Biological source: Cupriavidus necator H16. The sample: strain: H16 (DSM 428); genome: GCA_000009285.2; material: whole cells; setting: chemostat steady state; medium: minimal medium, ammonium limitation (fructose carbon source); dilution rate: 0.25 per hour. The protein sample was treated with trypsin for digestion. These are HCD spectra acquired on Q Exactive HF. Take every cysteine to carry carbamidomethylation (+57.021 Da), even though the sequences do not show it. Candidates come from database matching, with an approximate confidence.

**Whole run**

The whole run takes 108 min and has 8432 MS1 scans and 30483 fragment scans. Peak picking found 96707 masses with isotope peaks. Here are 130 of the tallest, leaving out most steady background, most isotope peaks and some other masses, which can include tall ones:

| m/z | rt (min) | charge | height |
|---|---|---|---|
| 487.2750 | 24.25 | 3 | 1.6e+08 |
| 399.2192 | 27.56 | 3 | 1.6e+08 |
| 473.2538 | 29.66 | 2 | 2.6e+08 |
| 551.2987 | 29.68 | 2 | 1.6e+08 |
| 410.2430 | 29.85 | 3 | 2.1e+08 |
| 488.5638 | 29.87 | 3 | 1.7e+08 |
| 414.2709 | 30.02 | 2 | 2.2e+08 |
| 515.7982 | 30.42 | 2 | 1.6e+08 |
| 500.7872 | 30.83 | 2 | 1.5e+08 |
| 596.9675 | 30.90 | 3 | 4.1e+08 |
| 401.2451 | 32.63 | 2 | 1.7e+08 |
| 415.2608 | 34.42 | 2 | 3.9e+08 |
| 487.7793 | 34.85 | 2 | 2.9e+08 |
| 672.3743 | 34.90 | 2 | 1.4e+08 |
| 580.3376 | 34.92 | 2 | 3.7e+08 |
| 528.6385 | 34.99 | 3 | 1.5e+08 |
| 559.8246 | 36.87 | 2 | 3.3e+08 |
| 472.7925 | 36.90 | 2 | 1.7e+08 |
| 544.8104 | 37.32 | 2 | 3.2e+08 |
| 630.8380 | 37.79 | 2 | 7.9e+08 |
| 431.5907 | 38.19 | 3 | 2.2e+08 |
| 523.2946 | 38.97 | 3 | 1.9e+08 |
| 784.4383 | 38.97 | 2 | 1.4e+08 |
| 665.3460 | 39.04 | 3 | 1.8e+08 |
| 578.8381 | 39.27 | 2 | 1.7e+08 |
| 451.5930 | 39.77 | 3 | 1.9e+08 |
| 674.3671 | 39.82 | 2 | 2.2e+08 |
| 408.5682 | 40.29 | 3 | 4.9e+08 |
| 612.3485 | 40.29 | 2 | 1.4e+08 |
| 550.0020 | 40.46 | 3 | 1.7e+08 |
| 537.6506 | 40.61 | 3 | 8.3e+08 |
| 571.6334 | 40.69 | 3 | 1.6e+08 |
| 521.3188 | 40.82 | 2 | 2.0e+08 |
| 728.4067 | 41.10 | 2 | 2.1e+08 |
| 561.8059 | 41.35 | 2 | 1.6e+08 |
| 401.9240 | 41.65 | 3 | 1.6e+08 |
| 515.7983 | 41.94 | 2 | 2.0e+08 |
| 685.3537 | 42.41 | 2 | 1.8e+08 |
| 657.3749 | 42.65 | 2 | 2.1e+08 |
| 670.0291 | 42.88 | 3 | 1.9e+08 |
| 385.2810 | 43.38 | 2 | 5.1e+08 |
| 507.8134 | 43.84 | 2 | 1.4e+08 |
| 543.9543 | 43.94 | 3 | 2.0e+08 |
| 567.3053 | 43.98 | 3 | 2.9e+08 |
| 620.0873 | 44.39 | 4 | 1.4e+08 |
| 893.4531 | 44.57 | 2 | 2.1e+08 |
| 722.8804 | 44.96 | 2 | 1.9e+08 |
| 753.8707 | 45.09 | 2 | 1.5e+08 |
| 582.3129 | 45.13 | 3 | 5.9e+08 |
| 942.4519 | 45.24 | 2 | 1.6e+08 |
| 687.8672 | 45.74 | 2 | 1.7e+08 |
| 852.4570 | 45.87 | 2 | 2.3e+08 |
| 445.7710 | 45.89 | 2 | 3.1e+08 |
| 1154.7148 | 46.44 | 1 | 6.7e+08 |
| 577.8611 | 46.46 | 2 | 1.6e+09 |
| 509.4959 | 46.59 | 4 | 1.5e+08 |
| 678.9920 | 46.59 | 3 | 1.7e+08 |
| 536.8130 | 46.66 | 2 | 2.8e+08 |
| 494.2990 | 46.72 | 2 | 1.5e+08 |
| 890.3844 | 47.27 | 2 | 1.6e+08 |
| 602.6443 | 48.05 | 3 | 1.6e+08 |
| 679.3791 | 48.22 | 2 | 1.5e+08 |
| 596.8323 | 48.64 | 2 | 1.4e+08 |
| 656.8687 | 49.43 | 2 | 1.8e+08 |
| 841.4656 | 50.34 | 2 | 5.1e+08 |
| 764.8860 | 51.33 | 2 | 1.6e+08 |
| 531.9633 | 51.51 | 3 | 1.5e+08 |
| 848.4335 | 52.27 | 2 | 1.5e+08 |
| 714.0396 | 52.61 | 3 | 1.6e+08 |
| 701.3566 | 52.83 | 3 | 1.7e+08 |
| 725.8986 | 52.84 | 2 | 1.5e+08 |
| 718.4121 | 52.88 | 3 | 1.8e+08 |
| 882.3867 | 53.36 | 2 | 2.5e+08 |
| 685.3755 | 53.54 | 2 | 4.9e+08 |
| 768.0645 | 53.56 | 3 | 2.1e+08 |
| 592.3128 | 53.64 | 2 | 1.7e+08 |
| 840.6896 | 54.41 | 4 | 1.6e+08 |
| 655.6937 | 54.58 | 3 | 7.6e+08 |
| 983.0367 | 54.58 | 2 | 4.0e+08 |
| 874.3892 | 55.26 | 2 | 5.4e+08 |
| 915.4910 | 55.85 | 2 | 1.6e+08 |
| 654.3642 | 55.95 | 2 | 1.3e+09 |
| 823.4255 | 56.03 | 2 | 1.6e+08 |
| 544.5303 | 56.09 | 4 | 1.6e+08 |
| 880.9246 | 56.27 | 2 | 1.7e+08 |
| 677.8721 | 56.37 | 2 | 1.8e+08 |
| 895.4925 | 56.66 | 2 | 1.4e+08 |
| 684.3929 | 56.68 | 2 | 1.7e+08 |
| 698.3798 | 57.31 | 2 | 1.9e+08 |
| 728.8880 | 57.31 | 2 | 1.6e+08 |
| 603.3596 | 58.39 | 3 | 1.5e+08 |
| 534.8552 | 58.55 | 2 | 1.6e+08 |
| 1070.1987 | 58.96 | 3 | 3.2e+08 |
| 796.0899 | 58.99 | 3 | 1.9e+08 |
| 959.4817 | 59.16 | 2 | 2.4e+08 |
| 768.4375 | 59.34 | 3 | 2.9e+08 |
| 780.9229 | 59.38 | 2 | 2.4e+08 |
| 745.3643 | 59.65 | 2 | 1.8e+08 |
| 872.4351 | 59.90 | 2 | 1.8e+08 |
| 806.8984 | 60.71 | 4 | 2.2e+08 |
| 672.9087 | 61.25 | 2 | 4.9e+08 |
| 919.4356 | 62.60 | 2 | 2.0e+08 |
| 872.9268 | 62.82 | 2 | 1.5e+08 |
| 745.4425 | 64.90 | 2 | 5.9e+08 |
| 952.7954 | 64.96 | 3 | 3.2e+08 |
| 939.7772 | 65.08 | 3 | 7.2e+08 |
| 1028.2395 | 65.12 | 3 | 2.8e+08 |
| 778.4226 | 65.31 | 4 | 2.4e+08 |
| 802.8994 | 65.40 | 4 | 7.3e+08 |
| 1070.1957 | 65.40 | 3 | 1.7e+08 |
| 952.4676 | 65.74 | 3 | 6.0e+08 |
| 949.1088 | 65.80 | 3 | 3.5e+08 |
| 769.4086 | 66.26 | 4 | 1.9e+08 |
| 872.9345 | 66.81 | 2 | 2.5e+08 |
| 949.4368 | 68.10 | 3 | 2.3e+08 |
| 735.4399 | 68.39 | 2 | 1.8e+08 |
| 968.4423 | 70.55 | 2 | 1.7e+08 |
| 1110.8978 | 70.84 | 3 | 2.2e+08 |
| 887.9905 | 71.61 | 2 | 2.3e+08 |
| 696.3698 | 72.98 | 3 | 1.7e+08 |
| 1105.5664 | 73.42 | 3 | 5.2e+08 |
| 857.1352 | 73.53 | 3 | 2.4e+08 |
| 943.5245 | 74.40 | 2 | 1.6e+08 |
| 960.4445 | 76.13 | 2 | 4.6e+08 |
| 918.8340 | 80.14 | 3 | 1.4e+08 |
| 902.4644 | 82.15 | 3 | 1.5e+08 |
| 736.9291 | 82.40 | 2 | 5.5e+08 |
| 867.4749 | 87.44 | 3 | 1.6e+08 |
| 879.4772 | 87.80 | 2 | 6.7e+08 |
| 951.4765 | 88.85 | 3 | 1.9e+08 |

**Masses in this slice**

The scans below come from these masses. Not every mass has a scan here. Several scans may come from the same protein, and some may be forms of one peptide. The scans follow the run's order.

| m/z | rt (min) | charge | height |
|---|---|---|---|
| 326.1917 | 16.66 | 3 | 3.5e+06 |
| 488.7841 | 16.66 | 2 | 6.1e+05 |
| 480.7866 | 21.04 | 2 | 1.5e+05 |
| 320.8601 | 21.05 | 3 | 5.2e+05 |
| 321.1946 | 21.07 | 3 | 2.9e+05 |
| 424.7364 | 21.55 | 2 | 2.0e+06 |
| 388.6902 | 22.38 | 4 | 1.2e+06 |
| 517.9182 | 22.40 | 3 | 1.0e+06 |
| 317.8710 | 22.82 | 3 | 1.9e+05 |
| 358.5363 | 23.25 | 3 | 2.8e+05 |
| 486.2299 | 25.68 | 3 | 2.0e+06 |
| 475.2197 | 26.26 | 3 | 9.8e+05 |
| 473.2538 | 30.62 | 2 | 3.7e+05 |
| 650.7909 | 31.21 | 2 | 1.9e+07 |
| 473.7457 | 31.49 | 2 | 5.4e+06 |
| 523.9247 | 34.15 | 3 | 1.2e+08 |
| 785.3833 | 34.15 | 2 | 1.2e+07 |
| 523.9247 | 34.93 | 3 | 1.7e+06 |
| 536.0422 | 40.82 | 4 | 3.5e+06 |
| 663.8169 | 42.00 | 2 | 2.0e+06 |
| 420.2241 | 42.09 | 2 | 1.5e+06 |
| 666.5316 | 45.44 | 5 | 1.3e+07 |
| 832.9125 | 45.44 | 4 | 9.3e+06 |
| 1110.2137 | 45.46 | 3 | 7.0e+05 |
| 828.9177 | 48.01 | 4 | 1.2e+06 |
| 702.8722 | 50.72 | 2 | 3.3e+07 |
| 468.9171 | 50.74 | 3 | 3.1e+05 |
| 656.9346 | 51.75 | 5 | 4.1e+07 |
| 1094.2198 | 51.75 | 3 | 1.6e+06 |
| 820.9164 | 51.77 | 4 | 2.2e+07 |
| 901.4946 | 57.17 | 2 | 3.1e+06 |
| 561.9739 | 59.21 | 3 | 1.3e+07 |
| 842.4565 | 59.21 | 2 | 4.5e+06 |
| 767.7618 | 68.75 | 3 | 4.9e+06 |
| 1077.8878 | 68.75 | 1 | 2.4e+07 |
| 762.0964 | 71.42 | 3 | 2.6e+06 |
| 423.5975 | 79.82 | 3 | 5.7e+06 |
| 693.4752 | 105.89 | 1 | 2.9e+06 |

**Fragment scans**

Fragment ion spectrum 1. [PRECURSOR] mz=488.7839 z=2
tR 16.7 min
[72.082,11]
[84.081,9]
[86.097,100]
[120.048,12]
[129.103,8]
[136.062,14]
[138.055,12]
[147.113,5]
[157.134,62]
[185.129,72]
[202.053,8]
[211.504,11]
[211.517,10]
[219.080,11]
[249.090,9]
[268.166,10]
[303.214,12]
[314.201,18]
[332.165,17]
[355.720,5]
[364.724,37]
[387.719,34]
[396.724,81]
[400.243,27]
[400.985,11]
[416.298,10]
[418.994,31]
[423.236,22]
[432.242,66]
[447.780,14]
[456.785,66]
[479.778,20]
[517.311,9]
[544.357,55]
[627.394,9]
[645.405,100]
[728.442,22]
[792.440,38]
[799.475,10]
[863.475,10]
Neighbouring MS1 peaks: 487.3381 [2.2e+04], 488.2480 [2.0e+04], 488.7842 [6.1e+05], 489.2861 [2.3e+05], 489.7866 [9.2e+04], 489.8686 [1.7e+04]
Fragment ions:
- y6, 645.405
- imm. L/I, 86.097
- y7(2+), 396.724
- b2, 185.129
- precursor-CH4SO(2+), 456.785
- y8(2+), 432.242
- a2, 157.134
- y5, 544.357
- y7, 792.440
- y7-CH4SO(2+), 364.724
- y7-H2O(2+), 387.719
- y8-CH4SO(2+), 400.243
- y7-CH4SO, 728.442
- y8-H2O(2+), 423.236
- precursor-H2O(2+), 479.778
- y6-H2O(2+), 314.201
- b3, 332.165
- y2, 303.214
- int AM(ox), 219.080
- y8-CH4SO, 799.475
- y8, 863.475
- b3-CH4SO, 268.166
- y3, 416.298
- y6-H2O, 627.394
- imm. K-NH3, 84.081
- int M(ox)T, 249.090
- y1-H2O, 129.103
- y1, 147.113
Suggested sequence: LAM(ox)TGAIRK (confidence 0.99)

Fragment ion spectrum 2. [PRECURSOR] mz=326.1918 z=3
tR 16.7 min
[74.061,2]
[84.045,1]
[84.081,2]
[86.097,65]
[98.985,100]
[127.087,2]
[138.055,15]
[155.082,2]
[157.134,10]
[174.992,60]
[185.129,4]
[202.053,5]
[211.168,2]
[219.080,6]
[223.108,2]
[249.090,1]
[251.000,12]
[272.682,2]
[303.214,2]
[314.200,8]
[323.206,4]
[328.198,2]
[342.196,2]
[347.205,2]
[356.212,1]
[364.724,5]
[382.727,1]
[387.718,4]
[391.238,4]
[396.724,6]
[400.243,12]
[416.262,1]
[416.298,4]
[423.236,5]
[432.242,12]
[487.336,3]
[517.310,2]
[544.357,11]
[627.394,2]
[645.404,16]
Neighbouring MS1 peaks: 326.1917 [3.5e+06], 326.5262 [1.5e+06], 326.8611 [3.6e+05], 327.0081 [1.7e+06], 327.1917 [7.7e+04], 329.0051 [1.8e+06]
Same neutral mass as scan 1, in a different charge state and at about the same time. The peaks in common include scan 1's b2, y2, y3, y5, y6, y7(2+) and y8(2+).
Fragment ions:
- imm. L/I, 86.097
- y6, 645.404
- y8(2+), 432.242
- y8-CH4SO(2+), 400.243
- y5, 544.357
- a2, 157.134
- y6-H2O(2+), 314.200
- y7(2+), 396.724
- y7-CH4SO(2+), 364.724
- y8-H2O(2+), 423.236
- y7-H2O(2+), 387.718
- y6(2+), 323.206
- b2, 185.129
- y3, 416.298
- y4, 487.336
- y2, 303.214
- y1(2+), 74.061
- imm. K-NH3, 84.081
- y5(2+), 272.682
- y6-H2O, 627.394
Suggested sequence: LAM(ox)TGAIRK (confidence 0.99)

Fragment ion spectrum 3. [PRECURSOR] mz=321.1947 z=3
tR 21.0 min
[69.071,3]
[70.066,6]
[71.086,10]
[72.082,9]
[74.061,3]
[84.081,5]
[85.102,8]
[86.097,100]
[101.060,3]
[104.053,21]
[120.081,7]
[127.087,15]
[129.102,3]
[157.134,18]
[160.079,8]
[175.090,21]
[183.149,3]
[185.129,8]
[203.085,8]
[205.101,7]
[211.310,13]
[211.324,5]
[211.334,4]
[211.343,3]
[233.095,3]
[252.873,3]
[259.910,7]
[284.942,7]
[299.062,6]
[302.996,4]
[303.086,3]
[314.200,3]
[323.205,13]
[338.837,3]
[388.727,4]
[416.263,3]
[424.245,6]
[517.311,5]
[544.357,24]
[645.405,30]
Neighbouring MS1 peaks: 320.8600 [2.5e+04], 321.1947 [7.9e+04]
Fragment ions:
- imm. L/I, 86.097
- y6, 645.405
- y5, 544.357
- int AM-CO, 175.090
- imm. M, 104.053
- a2, 157.134
- y6(2+), 323.205
- int AM, 203.085
- b2, 185.129
- int MT-CO, 205.101
- y8(2+), 424.245
- imm. K-NH3, 84.081
- y7(2+), 388.727
- int MT, 233.095
- y1-H2O, 129.102
- y1(2+), 74.061
- y6-H2O(2+), 314.200
Suggested sequence: LAMTGAIRK via the M+1 peak (confidence 0.99)

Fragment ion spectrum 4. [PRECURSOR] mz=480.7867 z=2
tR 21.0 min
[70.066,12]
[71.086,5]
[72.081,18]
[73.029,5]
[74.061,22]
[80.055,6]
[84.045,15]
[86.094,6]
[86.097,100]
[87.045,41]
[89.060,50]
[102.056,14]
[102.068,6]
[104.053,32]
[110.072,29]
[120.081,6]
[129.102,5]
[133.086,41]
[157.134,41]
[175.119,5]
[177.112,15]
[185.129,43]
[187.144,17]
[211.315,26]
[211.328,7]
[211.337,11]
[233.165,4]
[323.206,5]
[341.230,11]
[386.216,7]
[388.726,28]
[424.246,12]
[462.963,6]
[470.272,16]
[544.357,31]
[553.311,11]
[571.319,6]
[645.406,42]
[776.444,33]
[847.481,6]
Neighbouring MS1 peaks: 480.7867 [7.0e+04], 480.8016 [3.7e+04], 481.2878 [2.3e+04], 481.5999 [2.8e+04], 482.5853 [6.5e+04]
Against scan 1, the neutral mass is about 15.99 Da lighter. The peaks in common include that scan's b2, y5 and y6. Shifted by that mass, divided by the ion's charge: scan 1's y7 to 776.444, y7(2+) to 388.726, y8 to 847.481, y8(2+) to 424.246.
Fragment ions:
- imm. L/I, 86.097
- b2, 185.129
- y6, 645.406
- a2, 157.134
- y7, 776.444
- imm. M, 104.053
- y5, 544.357
- y7(2+), 388.726
- imm. T, 74.061
- y8(2+), 424.246
- int AIR, 341.230
- y8, 847.481
- y6(2+), 323.206
- y1-H2O, 129.102
Suggested sequence: LAMTGAIRK (confidence 0.98)

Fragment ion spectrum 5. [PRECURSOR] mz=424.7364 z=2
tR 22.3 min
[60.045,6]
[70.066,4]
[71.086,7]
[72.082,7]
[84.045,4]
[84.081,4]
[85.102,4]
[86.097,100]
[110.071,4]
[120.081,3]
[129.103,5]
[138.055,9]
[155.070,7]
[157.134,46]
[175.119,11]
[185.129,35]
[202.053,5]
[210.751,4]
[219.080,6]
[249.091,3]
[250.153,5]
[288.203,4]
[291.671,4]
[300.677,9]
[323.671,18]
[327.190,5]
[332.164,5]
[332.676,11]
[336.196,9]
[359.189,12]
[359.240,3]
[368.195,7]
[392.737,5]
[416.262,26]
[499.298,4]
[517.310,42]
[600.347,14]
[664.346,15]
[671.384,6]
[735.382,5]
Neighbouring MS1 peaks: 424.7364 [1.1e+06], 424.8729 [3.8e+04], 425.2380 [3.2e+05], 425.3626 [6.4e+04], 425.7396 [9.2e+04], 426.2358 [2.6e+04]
Compared with scan 1, this peptide measures about 128.10 Da lighter. The peaks in common include that scan's b2 and b3. Shifted by that mass: that scan's y2 to 175.119 (y1 here), y3 to 288.203 (y2 here), y5 to 416.262 (y4 here), y6 to 517.310 (y5 here), y7 to 664.346 (y6 here).
Fragment ions:
- imm. L/I, 86.097
- a2, 157.134
- y5, 517.310
- b2, 185.129
- y4, 416.262
- y6-H2O(2+), 323.671
- y6, 664.346
- y6-CH4SO, 600.347
- y7-H2O(2+), 359.189
- y6(2+), 332.676
- y1, 175.119
- y6-CH4SO(2+), 300.677
- y7-CH4SO(2+), 336.196
- y7(2+), 368.195
- int AM(ox), 219.080
- y7-CH4SO, 671.384
- y5-H2O(2+), 250.153
- b3, 332.164
- precursor-CH4SO(2+), 392.737
- y7, 735.382
- y5-H2O, 499.298
- y2, 288.203
- y3, 359.240
- int M(ox)T, 249.091
Suggested sequence: LAM(ox)TGAIR (confidence 0.99)

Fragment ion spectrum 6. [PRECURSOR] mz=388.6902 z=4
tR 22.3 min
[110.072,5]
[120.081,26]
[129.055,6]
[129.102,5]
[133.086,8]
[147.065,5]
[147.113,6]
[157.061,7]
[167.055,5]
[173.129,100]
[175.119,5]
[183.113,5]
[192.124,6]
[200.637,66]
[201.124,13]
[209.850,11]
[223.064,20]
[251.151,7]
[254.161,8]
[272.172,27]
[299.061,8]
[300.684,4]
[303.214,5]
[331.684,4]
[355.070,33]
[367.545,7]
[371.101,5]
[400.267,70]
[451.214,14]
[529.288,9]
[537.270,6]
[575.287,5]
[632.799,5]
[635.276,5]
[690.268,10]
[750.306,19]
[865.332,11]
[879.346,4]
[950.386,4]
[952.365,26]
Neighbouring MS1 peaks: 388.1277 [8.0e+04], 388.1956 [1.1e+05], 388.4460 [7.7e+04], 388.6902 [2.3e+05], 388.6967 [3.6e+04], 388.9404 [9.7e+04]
Fragment ions:
- a2, 173.129
- y3, 400.267
- y3(2+), 200.637
- imm. F, 120.081
- y11(3+), 451.214
- b2, 201.124
- int PR, 254.161
- y3-NH3(2+), 192.124
- y1, 147.113
- y2, 303.214
- y1-H2O, 129.102
- b2-H2O, 183.113
- y9(2+), 575.287
- y10(2+), 632.799
- y5(2+), 331.684
Suggested sequence: SLSDDRSEFDPRK (confidence 0.99)

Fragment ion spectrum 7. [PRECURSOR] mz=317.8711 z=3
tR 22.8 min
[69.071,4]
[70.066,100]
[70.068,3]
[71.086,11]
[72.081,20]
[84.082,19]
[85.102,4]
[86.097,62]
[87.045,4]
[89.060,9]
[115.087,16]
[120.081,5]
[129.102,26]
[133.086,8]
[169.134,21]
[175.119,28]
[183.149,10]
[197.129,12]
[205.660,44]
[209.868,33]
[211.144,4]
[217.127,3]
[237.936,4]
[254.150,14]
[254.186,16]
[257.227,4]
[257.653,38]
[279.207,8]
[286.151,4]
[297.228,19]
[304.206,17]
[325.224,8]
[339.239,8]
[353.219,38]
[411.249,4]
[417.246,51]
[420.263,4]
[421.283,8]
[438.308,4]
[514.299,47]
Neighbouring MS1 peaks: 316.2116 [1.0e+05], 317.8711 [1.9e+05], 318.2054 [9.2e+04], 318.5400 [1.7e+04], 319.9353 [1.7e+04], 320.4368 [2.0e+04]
Fragment ions:
- imm. P, 70.066
- imm. L/I, 86.097
- y3, 417.246
- y4, 514.299
- y4(2+), 257.653
- y1, 175.119
- int PV-CO, 169.134
- imm. V, 72.081
- imm. K-NH3, 84.082
- int PV, 197.129
- b4-NH3, 421.283
- b3, 339.239
- int KPV, 325.224
- b4, 438.308
- y7-NH3(2+), 411.249
- y2-H2O, 286.151
- b4-NH3(2+), 211.144
Suggested sequence: IKPVPLER (confidence 0.95)

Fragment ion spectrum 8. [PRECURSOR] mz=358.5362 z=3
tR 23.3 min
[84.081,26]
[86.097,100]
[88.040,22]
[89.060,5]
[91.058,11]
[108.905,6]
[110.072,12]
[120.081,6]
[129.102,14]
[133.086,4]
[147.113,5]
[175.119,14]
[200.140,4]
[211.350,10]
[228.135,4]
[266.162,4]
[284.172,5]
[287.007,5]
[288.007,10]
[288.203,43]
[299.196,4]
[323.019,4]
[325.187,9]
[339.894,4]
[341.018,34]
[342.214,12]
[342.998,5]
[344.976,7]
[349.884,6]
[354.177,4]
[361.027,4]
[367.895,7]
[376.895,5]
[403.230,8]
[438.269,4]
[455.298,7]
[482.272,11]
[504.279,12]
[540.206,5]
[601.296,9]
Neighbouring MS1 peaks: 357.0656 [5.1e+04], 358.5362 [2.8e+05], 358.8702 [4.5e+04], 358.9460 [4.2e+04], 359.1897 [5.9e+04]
Fragment ions:
- imm. L/I, 86.097
- y2, 288.203
- imm. K-NH3, 84.081
- imm. D, 88.040
- y1, 175.119
- b3, 342.214
- y4, 504.279
- b3-NH3, 325.187
- y5-H2O, 601.296
- y3, 403.230
- b4, 455.298
- b4-NH3, 438.269
- int NI, 228.135
- int NI-CO, 200.140
Suggested sequence: KVNIDTDIR (confidence 0.99)

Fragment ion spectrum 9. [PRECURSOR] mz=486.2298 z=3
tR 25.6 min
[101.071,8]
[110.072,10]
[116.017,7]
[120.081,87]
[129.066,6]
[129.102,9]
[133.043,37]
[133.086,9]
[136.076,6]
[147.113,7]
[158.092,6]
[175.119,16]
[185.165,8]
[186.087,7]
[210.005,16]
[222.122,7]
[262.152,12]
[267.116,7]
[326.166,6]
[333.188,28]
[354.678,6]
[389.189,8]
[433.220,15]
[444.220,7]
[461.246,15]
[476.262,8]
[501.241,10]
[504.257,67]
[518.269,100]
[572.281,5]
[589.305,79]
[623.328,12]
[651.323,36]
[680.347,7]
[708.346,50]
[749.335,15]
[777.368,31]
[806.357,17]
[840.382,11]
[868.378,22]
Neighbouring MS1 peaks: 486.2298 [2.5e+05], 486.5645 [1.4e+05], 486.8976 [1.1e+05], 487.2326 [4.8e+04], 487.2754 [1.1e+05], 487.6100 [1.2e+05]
Fragment ions:
- y5, 518.269
- imm. F, 120.081
- y6, 589.305
- b4, 504.257
- b6, 708.346
- imm. C(cam), 133.043
- b5, 651.323
- y3, 333.188
- b7, 868.378
- y8, 806.357
- y1, 175.119
- y4, 461.246
- y7, 749.335
- b3, 433.220
- a5, 623.328
- y2, 262.152
- a7, 840.382
- y5-NH3, 501.241
- imm. Q, 101.071
- a4, 476.262
- y4-NH3, 444.220
- a6, 680.347
- y4-H2O(2+), 222.122
- int GQ, 186.087
- b5(2+), 326.166
- int AG, 129.066
- b6(2+), 354.678
- y1-NH3, 158.092
- y6-NH3, 572.281
Suggested sequence: RFEAFGCAGQASR (confidence 0.99)

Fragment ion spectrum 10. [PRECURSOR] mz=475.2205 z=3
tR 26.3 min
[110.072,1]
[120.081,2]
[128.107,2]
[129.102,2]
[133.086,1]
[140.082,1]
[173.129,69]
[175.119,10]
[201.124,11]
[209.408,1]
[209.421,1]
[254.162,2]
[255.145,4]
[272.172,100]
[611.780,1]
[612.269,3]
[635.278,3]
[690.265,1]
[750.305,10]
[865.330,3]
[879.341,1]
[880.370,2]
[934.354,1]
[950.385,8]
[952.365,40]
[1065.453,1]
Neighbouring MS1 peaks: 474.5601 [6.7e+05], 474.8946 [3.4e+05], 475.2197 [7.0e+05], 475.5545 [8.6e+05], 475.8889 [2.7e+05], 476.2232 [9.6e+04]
Compared with scan 6, the neutral mass is about 128.09 Da lighter. Shared peaks include that scan's b2. Moved by the same mass: that scan's y2 to 175.119 (y1 here), y3 to 272.172 (y2 here).
Fragment ions:
- y2, 272.172
- a2, 173.129
- b2, 201.124
- y1, 175.119
- y2-NH3, 255.145
- y10(2+), 612.269
- imm. F, 120.081
- y2-H2O, 254.162
Suggested sequence: SLSDDRSEFDPR (confidence 0.60); something unlisted (confidence 0.40)

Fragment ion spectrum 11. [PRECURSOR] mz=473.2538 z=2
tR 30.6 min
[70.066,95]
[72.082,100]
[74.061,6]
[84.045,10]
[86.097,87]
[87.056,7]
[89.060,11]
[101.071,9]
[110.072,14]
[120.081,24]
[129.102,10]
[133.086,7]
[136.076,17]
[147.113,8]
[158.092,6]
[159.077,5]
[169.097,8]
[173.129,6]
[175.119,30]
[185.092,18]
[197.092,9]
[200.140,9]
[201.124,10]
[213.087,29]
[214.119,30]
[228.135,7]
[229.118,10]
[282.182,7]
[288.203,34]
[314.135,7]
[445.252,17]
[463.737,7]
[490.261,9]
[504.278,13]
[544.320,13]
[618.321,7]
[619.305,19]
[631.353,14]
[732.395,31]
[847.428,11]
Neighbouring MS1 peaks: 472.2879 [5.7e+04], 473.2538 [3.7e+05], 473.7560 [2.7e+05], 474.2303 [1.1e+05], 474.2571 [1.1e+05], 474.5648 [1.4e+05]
Compared with scan 8, the neutral mass is about 128.09 Da lighter. Recurring here: that scan's y1, y2 and y4. Shifted by that mass: that scan's b3 to 214.119 (b2 here).
Fragment ions:
- imm. V, 72.082
- imm. L/I, 86.097
- y2, 288.203
- y6, 732.395
- y1, 175.119
- b2, 214.119
- y5, 619.305
- y4, 504.278
- int ID, 229.118
- int ID-CO, 201.124
- int NI-CO, 200.140
- b2-NH3, 197.092
- imm. N, 87.056
- int NI, 228.135
- imm. T, 74.061
- y1-NH3, 158.092
Suggested sequence: VNIDTDIR (confidence 0.99)

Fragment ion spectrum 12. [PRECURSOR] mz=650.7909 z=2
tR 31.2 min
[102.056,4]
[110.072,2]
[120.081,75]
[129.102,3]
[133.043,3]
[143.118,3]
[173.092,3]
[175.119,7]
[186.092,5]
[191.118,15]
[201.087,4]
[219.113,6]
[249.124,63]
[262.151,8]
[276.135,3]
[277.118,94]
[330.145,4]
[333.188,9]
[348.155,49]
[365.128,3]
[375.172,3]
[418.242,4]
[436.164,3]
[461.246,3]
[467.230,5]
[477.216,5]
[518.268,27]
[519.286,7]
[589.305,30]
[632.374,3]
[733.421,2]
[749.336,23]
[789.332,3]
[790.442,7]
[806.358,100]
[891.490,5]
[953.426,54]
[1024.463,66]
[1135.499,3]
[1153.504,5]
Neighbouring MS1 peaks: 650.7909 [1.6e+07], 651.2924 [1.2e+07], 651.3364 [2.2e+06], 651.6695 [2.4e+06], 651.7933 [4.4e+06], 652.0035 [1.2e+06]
Compared with scan 9, the neutral mass is about 156.10 Da lighter. Shared peaks include that scan's y1, y2, y3, y4, y5, y6, y7 and y8. Shifted by that mass: that scan's b3 to 277.118 (b2 here), b4 to 348.155 (b3 here).
Fragment ions:
- y8, 806.358
- b2, 277.118
- imm. F, 120.081
- y10, 1024.463
- a2, 249.124
- y9, 953.426
- b3, 348.155
- y6, 589.305
- y5, 518.268
- y7, 749.336
- int AF-CO, 191.118
- y3, 333.188
- y2, 262.151
- y1, 175.119
- int AF, 219.113
- y9(2+), 477.216
- y11, 1153.504
- b3-H2O, 330.145
- int EA, 201.087
- imm. E, 102.056
- imm. C(cam), 133.043
- int AFG, 276.135
- y7(2+), 375.172
- int EA-CO, 173.092
- y8-NH3, 789.332
- int FGC, 365.128
- y4, 461.246
- int AFGC, 436.164
- y11-H2O, 1135.499
Suggested sequence: FEAFGCAGQASR (confidence 0.99)
Further peaks fit a co-eluting peptide: ITHFVSAM(ox)GTTGTITGVSR, charge 3, m/z 651.34; its peaks: y4 418.242, y5 519.286, y6 632.374, y7 733.421, y8 790.442, y9 891.490

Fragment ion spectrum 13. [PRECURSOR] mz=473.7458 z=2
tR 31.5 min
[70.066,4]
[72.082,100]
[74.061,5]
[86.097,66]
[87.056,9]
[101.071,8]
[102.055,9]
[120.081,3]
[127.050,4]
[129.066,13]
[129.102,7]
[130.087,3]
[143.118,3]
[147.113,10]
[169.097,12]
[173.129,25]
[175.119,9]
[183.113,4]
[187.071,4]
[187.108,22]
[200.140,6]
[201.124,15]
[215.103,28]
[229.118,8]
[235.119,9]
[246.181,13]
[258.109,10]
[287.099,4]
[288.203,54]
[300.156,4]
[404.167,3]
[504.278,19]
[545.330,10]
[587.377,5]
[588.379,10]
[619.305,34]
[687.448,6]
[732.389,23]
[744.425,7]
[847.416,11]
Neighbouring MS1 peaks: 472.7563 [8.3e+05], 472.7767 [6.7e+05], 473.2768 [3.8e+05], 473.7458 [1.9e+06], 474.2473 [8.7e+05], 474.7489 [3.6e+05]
Against scan 11, the neutral mass is about 0.98 Da heavier. Shared peaks include that scan's y1, y2, y4, y5 and y6. Moved by the same mass: scan 11's b2 to 215.103.
Fragment ions:
- imm. V, 72.082
- imm. L/I, 86.097
- y2, 288.203
- y5, 619.305
- b2, 215.103
- y6, 732.389
- a2, 187.108
- y4, 504.278
- int N(deam)I-CO, 201.124
- y7, 847.416
- y1, 175.119
- int N(deam)I, 229.118
- imm. T, 74.061
Suggested sequence: VN(deam)IDTDIR (confidence 0.99)

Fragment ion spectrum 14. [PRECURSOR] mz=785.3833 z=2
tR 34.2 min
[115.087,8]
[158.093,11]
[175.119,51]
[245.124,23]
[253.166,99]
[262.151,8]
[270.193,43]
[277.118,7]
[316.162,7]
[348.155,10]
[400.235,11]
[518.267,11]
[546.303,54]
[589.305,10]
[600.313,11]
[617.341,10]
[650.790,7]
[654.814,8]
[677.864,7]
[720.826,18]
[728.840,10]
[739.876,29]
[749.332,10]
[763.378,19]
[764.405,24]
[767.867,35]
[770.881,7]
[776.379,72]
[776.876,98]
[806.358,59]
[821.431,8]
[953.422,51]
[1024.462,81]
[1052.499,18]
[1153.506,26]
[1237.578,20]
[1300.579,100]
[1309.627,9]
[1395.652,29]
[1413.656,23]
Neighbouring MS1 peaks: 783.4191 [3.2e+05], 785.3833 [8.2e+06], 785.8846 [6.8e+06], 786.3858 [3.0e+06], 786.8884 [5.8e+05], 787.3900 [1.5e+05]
Compared with scan 9, the neutral mass is about 113.08 Da heavier. Recurring here: that scan's y1, y2, y5, y6, y7 and y8. Moved by the same mass: that scan's b3 to 546.303 (b4 here), b4 to 617.341 (b5 here), b5 to 764.405 (b6 here), b6 to 821.431 (b7 here).
Fragment ions:
- y12, 1300.579
- b2-NH3, 253.166
- precursor-NH3(2+), 776.876
- y10, 1024.462
- precursor-H2O(2+), 776.379
- y8, 806.358
- b4, 546.303
- y1, 175.119
- y9, 953.422
- b2, 270.193
- b13, 1395.652
- y11, 1153.506
- b6, 764.405
- y2-NH3, 245.124
- b11, 1237.578
- b9, 1052.499
- b5-NH3, 600.313
- y1-NH3, 158.093
- b3-NH3, 400.235
- y5, 518.267
- b5, 617.341
- int FEA, 348.155
- y6, 589.305
- y13(2+), 728.840
- y7, 749.332
- y2, 262.151
- b7, 821.431
- b12(2+), 654.814
- y3-NH3, 316.162
- int FE, 277.118
- y12(2+), 650.790
Suggested sequence: LRFEAFGCAGQASR (confidence 0.99)

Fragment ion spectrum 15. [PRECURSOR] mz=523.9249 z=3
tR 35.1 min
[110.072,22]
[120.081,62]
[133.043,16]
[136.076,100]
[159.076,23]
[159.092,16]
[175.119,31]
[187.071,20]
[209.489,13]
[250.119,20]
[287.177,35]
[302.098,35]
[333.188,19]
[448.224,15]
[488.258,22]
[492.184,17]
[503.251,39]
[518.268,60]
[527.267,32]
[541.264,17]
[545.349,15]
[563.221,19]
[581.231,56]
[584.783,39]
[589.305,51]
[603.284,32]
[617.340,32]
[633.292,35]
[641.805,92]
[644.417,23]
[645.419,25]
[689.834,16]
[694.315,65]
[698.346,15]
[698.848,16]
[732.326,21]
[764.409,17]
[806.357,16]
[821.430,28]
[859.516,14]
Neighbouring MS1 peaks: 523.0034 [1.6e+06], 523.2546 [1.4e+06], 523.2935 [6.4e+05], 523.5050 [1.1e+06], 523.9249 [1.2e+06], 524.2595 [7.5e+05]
Same neutral mass as scan 14, at another charge. The peaks in common include scan 14's b5, b6, b7, y1, y5, y6 and y8.
Fragment ions:
- imm. F, 120.081
- y5, 518.268
- y6, 589.305
- b5, 617.340
- y1, 175.119
- b7, 821.430
- y3, 333.188
- b6, 764.409
- y8, 806.357
- imm. C(cam), 133.043
Suggested sequence: LRFEAFGCAGQASR (confidence 0.99)

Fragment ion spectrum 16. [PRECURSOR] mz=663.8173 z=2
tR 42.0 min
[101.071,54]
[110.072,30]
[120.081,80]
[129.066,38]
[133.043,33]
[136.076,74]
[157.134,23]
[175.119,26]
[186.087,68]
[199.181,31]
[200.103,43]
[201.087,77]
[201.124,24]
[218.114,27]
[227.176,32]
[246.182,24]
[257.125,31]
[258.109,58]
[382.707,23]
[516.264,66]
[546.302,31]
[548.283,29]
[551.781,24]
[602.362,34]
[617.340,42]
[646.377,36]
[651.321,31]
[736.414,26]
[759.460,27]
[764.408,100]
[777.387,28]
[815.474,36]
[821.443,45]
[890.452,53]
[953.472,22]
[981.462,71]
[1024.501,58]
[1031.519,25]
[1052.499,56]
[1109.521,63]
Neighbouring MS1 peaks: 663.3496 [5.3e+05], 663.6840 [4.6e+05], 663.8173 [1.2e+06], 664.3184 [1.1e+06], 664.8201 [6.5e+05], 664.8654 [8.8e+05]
Relative to scan 14, the neutral mass is about 243.13 Da lighter. Shared peaks include that scan's b4, b5, b6 and b9.
Fragment ions:
- b6, 764.408
- imm. F, 120.081
- y2-NH3, 201.087
- b8, 981.462
- b10, 1109.521
- y3-NH3, 258.109
- a9, 1024.501
- b9, 1052.499
- imm. Q, 101.071
- y2-H2O, 200.103
- b5, 617.340
- imm. C(cam), 133.043
- y3-H2O, 257.125
- b4, 546.302
- y2, 218.114
- a6, 736.414
- b6(2+), 382.707
- a8, 953.472
Suggested sequence: LRFEAFGCAGQA (confidence 0.99)

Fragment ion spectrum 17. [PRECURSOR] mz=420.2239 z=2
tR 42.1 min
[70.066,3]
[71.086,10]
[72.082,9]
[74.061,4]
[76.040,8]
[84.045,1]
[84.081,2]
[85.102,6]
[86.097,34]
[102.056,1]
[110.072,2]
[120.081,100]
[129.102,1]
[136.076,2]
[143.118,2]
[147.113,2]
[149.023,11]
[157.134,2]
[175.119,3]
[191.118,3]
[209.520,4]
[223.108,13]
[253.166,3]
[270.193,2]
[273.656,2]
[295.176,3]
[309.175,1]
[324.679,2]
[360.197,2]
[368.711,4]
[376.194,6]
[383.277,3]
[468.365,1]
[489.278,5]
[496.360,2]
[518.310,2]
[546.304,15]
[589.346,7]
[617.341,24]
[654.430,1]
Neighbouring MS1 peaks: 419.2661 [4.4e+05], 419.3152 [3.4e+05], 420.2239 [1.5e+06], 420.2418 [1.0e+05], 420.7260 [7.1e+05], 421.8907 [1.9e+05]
Relative to scan 14, the neutral mass is about 730.32 Da lighter. Shared peaks include scan 14's b2, b4 and b5. Shifted by that mass: that scan's y8 to 76.040 (y1 here), y9 to 223.108 (y2 here).
Fragment ions:
- imm. F, 120.081
- imm. L/I, 86.097
- b5, 617.341
- b4, 546.304
- y2, 223.108
- y1, 76.040
- a5, 589.346
- b2-NH3, 253.166
- b2, 270.193
- a4, 518.310
- b4(2+), 273.656
- imm. E-H2O, 84.045
- imm. E, 102.056
- b5(2+), 309.175
Suggested sequence: LRFEAFG (confidence 0.85); something unlisted (confidence 0.15)

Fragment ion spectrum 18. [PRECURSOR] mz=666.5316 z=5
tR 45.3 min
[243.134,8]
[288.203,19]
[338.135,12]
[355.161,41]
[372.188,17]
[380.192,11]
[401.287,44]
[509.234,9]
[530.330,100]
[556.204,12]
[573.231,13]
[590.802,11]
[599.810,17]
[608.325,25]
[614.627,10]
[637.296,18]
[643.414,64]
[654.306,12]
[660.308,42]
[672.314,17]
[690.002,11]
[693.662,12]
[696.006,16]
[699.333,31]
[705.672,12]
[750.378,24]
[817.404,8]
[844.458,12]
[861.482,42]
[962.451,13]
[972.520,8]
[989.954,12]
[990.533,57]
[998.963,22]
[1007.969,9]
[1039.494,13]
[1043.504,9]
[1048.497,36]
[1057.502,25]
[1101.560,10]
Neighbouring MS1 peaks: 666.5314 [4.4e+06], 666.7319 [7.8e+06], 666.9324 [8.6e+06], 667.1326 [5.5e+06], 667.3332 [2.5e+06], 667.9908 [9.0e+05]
Fragment ions:
- y4, 530.330
- y5, 643.414
- y7, 990.533
- y3, 401.287
- y6, 861.482
- int PQE, 355.161
- b19-H2O(2+), 1048.497
- b19(2+), 1057.502
- y9(2+), 608.325
- b6, 750.378
- b18-H2O(2+), 998.963
- y2, 288.203
- b5, 637.296
- b18(3+), 672.314
- y9-NH3(2+), 599.810
- b8, 962.451
- int PQEW(diox), 573.231
- y6-NH3, 844.458
- b3, 380.192
- y8-NH3, 1101.560
- b4, 509.234
- b18(2+), 1007.969
- y7-H2O, 972.520
- b2, 243.134
Suggested sequence: EIHEQIPDTHLVM(ox)HGSSSVPQEW(diox)LEIIR (confidence 0.90)

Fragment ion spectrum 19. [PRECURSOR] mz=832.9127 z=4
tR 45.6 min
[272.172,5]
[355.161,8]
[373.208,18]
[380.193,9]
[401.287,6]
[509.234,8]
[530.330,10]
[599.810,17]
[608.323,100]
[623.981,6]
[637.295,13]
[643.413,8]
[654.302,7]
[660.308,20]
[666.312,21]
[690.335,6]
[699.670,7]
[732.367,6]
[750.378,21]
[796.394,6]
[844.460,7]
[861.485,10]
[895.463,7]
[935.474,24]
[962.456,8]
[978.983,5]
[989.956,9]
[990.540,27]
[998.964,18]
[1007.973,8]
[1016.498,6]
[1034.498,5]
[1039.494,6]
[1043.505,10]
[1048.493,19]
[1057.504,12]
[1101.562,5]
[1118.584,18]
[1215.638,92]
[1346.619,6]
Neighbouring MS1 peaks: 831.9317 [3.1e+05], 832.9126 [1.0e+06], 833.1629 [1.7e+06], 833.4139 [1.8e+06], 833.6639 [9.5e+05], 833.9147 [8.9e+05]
Fragment ions:
- y9(2+), 608.323
- y9, 1215.638
- b6, 750.378
- b19-H2O(2+), 1048.493
- y8, 1118.584
- b18-H2O(2+), 998.964
- y9-NH3(2+), 599.810
- b5, 637.295
- b19(2+), 1057.504
- y6, 861.485
- y4, 530.330
- b3, 380.193
- b4, 509.234
- b8, 962.456
- y5, 643.413
- int PQE, 355.161
- b18(2+), 1007.973
- y6-NH3, 844.460
- b6-H2O, 732.367
- y3, 401.287
- y8-NH3, 1101.562
Suggested sequence: EIHEQIPDTHLVM(ox)HGSSSVPQEW(diox)LEIIR (confidence 0.40); something unlisted (confidence 0.60)

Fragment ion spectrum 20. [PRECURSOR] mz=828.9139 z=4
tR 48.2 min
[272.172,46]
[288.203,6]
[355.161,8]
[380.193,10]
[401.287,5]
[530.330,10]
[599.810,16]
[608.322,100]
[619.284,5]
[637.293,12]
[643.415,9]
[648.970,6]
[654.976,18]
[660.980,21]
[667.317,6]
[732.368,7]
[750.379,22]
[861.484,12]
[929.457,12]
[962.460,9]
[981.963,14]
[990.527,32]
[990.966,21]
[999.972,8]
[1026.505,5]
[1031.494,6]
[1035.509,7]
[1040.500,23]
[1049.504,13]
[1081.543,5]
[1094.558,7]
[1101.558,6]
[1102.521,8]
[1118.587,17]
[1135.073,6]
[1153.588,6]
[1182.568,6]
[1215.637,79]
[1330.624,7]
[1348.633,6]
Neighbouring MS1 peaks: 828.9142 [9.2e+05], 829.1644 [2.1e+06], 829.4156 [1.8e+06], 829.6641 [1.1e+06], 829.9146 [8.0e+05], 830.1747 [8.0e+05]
Fragment ions:
- y9(2+), 608.322
- y9, 1215.637
- y7, 990.527
- b19-H2O(2+), 1040.500
- b6, 750.379
- b18-H2O(2+), 990.966
- y8, 1118.587
- y9-NH3(2+), 599.810
- b19(2+), 1049.504
- b5, 637.293
- y6, 861.484
- y4, 530.330
- b3, 380.193
- b8, 962.460
- y5, 643.415
- b18(2+), 999.972
- int PQE, 355.161
- y2, 288.203
- y8-NH3, 1101.558
- b5-H2O, 619.284
- y3, 401.287
Suggested sequence: EIHEQIPDTHLVMHGSSSVPQEW(diox)LEIIR (confidence 0.40); something unlisted (confidence 0.60)

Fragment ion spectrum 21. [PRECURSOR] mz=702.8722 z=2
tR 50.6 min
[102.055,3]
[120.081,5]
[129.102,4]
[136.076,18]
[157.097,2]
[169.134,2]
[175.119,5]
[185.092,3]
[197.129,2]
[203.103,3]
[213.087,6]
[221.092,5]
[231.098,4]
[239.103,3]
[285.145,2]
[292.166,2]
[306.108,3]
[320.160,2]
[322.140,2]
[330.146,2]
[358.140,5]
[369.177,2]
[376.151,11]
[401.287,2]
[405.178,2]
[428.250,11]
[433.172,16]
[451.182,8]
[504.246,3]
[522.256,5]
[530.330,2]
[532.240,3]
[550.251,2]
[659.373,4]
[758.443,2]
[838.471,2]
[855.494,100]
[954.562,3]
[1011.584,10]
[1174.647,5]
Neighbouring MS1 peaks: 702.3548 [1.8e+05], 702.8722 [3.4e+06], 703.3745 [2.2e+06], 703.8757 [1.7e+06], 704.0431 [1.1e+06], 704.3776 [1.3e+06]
Fragment ions:
- y7, 855.494
- imm. Y, 136.076
- b4-H2O, 433.172
- b3-H2O, 376.151
- y7(2+), 428.250
- y9, 1011.584
- b4, 451.182
- b2-H2O, 213.087
- int YG, 221.092
- y10, 1174.647
- a5, 522.256
- y1, 175.119
- b2, 231.098
- y5, 659.373
- int GV-CO, 129.102
- a2, 203.103
- y8, 954.562
- b5-H2O, 532.240
- a1, 102.055
- int TYG, 322.140
- y6, 758.443
- y4, 530.330
- int VP-CO, 169.134
- b5, 550.251
- y7-NH3, 838.471
- y3, 401.287
- int VP, 197.129
- int YGV, 320.160
- int GV, 157.097
Suggested sequence: ETYGVPVEEILR (confidence 0.99)

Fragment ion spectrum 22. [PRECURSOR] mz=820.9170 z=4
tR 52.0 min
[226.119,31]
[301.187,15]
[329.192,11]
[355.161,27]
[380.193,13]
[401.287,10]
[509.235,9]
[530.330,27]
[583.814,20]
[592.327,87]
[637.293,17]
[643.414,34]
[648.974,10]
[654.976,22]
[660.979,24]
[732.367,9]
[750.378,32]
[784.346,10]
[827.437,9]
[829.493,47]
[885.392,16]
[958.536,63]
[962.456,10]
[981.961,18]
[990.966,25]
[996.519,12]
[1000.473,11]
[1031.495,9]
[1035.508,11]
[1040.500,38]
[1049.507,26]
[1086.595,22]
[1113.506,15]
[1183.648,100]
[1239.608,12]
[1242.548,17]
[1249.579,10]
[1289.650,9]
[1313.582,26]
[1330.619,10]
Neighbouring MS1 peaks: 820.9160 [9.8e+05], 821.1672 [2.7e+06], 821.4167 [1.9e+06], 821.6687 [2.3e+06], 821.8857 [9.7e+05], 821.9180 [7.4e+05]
Relative to scan 18, this peptide measures about 47.98 Da lighter. The peaks in common include that scan's b3, b4, b5, b6, b8, y3, y4 and y5.
Fragment ions:
- y9, 1183.648
- y9(2+), 592.327
- y7, 958.536
- y6, 829.493
- b19-H2O(2+), 1040.500
- y5, 643.414
- b6, 750.378
- int PQ, 226.119
- y4, 530.330
- int PQE, 355.161
- b19(2+), 1049.507
- b18-H2O(2+), 990.966
- y8, 1086.595
- y9-NH3(2+), 583.814
- b5, 637.293
- b3, 380.193
- b8, 962.456
- y3, 401.287
- b4, 509.235
Suggested sequence: EIHEQIPDTHLVMHGSSSVPQEWLEIIR (confidence 0.90)

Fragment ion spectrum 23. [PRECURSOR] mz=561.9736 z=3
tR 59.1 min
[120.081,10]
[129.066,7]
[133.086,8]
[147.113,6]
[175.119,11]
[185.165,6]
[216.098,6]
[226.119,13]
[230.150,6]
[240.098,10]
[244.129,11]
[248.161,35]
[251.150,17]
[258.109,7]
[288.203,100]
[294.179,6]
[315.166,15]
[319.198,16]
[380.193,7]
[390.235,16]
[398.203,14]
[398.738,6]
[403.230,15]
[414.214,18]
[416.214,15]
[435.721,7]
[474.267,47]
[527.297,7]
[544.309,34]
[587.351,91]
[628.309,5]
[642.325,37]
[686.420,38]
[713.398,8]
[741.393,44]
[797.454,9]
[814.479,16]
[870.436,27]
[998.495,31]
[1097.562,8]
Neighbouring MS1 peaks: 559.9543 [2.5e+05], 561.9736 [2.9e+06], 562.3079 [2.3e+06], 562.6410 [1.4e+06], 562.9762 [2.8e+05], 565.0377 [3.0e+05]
Fragment ions:
- y2, 288.203
- y5, 587.351
- y4, 474.267
- b6, 741.393
- y6, 686.420
- b5, 642.325
- b8, 998.495
- b7, 870.436
- b3, 414.214
- b2, 251.150
- y7, 814.479
- y3, 403.230
- y1, 175.119
- int EQ-H2O, 240.098
- y7-NH3, 797.454
- b9, 1097.562
- a6, 713.398
- b7(2+), 435.721
- int EQ, 258.109
- b4, 527.297
- y5(2+), 294.179
- y7-H2O(2+), 398.738
Suggested sequence: LHYLDVEQVIADLR (confidence 0.99)

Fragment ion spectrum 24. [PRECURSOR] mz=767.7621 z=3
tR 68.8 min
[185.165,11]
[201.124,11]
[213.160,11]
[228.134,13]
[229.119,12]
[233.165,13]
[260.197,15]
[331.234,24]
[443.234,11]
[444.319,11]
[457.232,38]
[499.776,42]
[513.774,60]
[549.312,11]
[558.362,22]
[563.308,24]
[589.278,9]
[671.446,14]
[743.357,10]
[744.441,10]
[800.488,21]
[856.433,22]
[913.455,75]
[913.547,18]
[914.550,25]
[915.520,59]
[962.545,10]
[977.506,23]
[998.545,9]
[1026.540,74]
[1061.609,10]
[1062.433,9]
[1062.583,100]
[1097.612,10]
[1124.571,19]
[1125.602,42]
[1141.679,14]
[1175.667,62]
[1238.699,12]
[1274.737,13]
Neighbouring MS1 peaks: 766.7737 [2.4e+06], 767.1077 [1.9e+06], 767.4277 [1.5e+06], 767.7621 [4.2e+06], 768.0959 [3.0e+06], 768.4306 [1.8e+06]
Fragment ions:
- y9, 1062.583
- b9, 913.455
- b10, 1026.540
- y10, 1175.667
- b10(2+), 513.774
- y8, 915.520
- b11, 1125.602
- b9(2+), 457.232
- y3, 331.234
- b11(2+), 563.308
- y5, 558.362
- b8, 856.433
- y7, 800.488
- y2, 260.197
- y6, 671.446
- y11, 1274.737
- int LN, 228.134
- b12, 1238.699
- int LV-CO, 185.165
- int LV, 213.160
- y4, 444.319
- b10-CH4SO, 962.545
- a11, 1097.612
- b11-CH4SO, 1061.609
- b7, 743.357
- a10, 998.545
- b5, 589.278
Suggested sequence: GM(ox)LRDPGIGLVLFDELNIALK via the M+1 peak (confidence 0.99)

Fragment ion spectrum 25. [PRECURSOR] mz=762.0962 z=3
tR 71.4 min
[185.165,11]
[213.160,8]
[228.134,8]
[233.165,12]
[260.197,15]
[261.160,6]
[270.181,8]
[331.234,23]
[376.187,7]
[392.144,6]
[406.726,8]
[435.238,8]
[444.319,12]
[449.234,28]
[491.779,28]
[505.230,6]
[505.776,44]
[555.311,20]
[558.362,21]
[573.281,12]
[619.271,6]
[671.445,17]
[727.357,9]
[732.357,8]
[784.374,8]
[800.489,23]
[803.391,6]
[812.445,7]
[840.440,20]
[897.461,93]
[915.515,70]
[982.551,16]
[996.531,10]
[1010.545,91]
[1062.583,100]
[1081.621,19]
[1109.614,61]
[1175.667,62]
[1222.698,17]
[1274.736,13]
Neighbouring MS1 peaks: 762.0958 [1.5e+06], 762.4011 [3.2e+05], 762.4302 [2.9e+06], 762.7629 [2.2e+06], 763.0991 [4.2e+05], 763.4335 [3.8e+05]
Fragment ions:
- y9, 1062.583
- b9, 897.461
- b10, 1010.545
- y8, 915.515
- y10, 1175.667
- b11, 1109.614
- b10(2+), 505.776
- b9(2+), 449.234
- y7, 800.489
- y3, 331.234
- y5, 558.362
- b11(2+), 555.311
- b8, 840.440
- a11, 1081.621
- b12, 1222.698
- y6, 671.445
- a10, 982.551
- y2, 260.197
- y11, 1274.736
- int LF-CO, 233.165
- b5, 573.281
- y4, 444.319
- int LV-CO, 185.165
- b7, 727.357
- int LV, 213.160
- int LN, 228.134
- int GLV, 270.181
- a8, 812.445
- int LFD, 376.187
- int FDE, 392.144
- int LF, 261.160
- int LFDE, 505.230
Suggested sequence: GMLRDPGIGLVLFDELNIALK (confidence 0.99)

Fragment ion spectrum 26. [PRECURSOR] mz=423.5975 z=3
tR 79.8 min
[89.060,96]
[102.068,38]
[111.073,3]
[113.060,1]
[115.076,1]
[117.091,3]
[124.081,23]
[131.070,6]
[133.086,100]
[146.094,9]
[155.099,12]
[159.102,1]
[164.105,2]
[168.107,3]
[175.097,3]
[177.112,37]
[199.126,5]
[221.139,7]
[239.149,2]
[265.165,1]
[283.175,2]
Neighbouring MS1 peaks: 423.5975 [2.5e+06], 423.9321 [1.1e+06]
Fragment ions: -
Suggested sequence: no reliable match

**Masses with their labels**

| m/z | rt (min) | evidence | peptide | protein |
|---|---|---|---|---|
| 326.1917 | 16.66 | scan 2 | LAM(ox)TGAIRK | cbbAC (or a close relative) |
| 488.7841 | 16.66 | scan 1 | LAM(ox)TGAIRK | cbbAC (or a close relative) |
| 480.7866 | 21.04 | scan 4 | LAMTGAIRK | cbbAC (or a close relative) |
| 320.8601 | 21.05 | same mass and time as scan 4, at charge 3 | LAMTGAIRK | cbbAC (or a close relative) |
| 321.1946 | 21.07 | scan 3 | LAMTGAIRK via the M+1 peak | cbbAC (or a close relative) |
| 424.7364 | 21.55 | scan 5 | LAM(ox)TGAIR | cbbAC (or a close relative) |
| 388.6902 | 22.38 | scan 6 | SLSDDRSEFDPRK | cbbAC |
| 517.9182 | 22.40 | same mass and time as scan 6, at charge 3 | SLSDDRSEFDPRK | cbbAC |
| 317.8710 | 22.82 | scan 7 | IKPVPLER | cbbAC |
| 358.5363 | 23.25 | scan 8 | KVNIDTDIR | cbbAC (or a close relative) |
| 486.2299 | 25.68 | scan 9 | RFEAFGCAGQASR | cbbAC |
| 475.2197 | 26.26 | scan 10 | SLSDDRSEFDPR (uncertain) | cbbAC, if the peptide is right |
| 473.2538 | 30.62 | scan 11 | VNIDTDIR | cbbAC (or a close relative) |
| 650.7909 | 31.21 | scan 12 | FEAFGCAGQASR | cbbAC |
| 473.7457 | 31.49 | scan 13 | VN(deam)IDTDIR | cbbAC (or a close relative) |
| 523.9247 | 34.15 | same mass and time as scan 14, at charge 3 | LRFEAFGCAGQASR | cbbAC |
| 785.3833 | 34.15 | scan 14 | LRFEAFGCAGQASR | cbbAC |
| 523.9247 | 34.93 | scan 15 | LRFEAFGCAGQASR | cbbAC |
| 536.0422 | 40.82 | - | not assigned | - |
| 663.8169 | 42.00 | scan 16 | LRFEAFGCAGQA | cbbAC (or a close relative) |
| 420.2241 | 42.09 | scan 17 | LRFEAFG | cbbAC (or a close relative) |
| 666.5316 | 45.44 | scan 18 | EIHEQIPDTHLVM(ox)HGSSSVPQEW(diox)LEIIR | cbbAC (or a close relative) |
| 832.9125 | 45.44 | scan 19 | EIHEQIPDTHLVM(ox)HGSSSVPQEW(diox)LEIIR (only a guess) | cbbAC (or a close relative), if the peptide is right |
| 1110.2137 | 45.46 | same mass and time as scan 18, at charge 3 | EIHEQIPDTHLVM(ox)HGSSSVPQEW(diox)LEIIR | cbbAC (or a close relative) |
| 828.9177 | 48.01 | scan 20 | EIHEQIPDTHLVMHGSSSVPQEW(diox)LEIIR (only a guess) | cbbAC (or a close relative), if the peptide is right |
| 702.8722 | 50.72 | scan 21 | ETYGVPVEEILR | cbbAC (or a close relative) |
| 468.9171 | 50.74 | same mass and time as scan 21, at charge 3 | ETYGVPVEEILR | cbbAC (or a close relative) |
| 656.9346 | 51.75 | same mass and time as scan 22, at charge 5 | EIHEQIPDTHLVMHGSSSVPQEWLEIIR | cbbAC (or a close relative) |
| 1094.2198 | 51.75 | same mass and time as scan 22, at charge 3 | EIHEQIPDTHLVMHGSSSVPQEWLEIIR | cbbAC (or a close relative) |
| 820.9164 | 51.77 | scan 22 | EIHEQIPDTHLVMHGSSSVPQEWLEIIR | cbbAC (or a close relative) |
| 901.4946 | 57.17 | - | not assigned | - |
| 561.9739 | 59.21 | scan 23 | LHYLDVEQVIADLR | btuR |
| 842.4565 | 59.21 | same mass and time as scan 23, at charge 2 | LHYLDVEQVIADLR | btuR |
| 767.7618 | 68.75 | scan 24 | GM(ox)LRDPGIGLVLFDELNIALK via the M+1 peak | btuR |
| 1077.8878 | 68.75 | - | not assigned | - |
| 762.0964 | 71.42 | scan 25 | GMLRDPGIGLVLFDELNIALK | btuR |
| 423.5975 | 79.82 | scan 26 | not assigned | - |
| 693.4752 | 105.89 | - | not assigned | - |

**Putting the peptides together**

- Scans 1, 2, 3, 4, 5, 6, 7, 8, 9, 11, 12, 13, 14, 15, 16, 17, 18, 21 and 22: 13 peptides of Fructose-bisphosphate aldolase, chromosomal (cbbAC, Q59100). These scans cover residues 219-246, 254-265, 273-303 and 318-339 of its 345 residues. 8 of the peptides could also come from a close relative. Scans 10, 19 and 20 may belong here too.
- Scans 23, 24 and 25: 2 peptides of Corrinoid adenosyltransferase (btuR, Q0K7H6). These scans cover residues 128-162 of its 210 residues.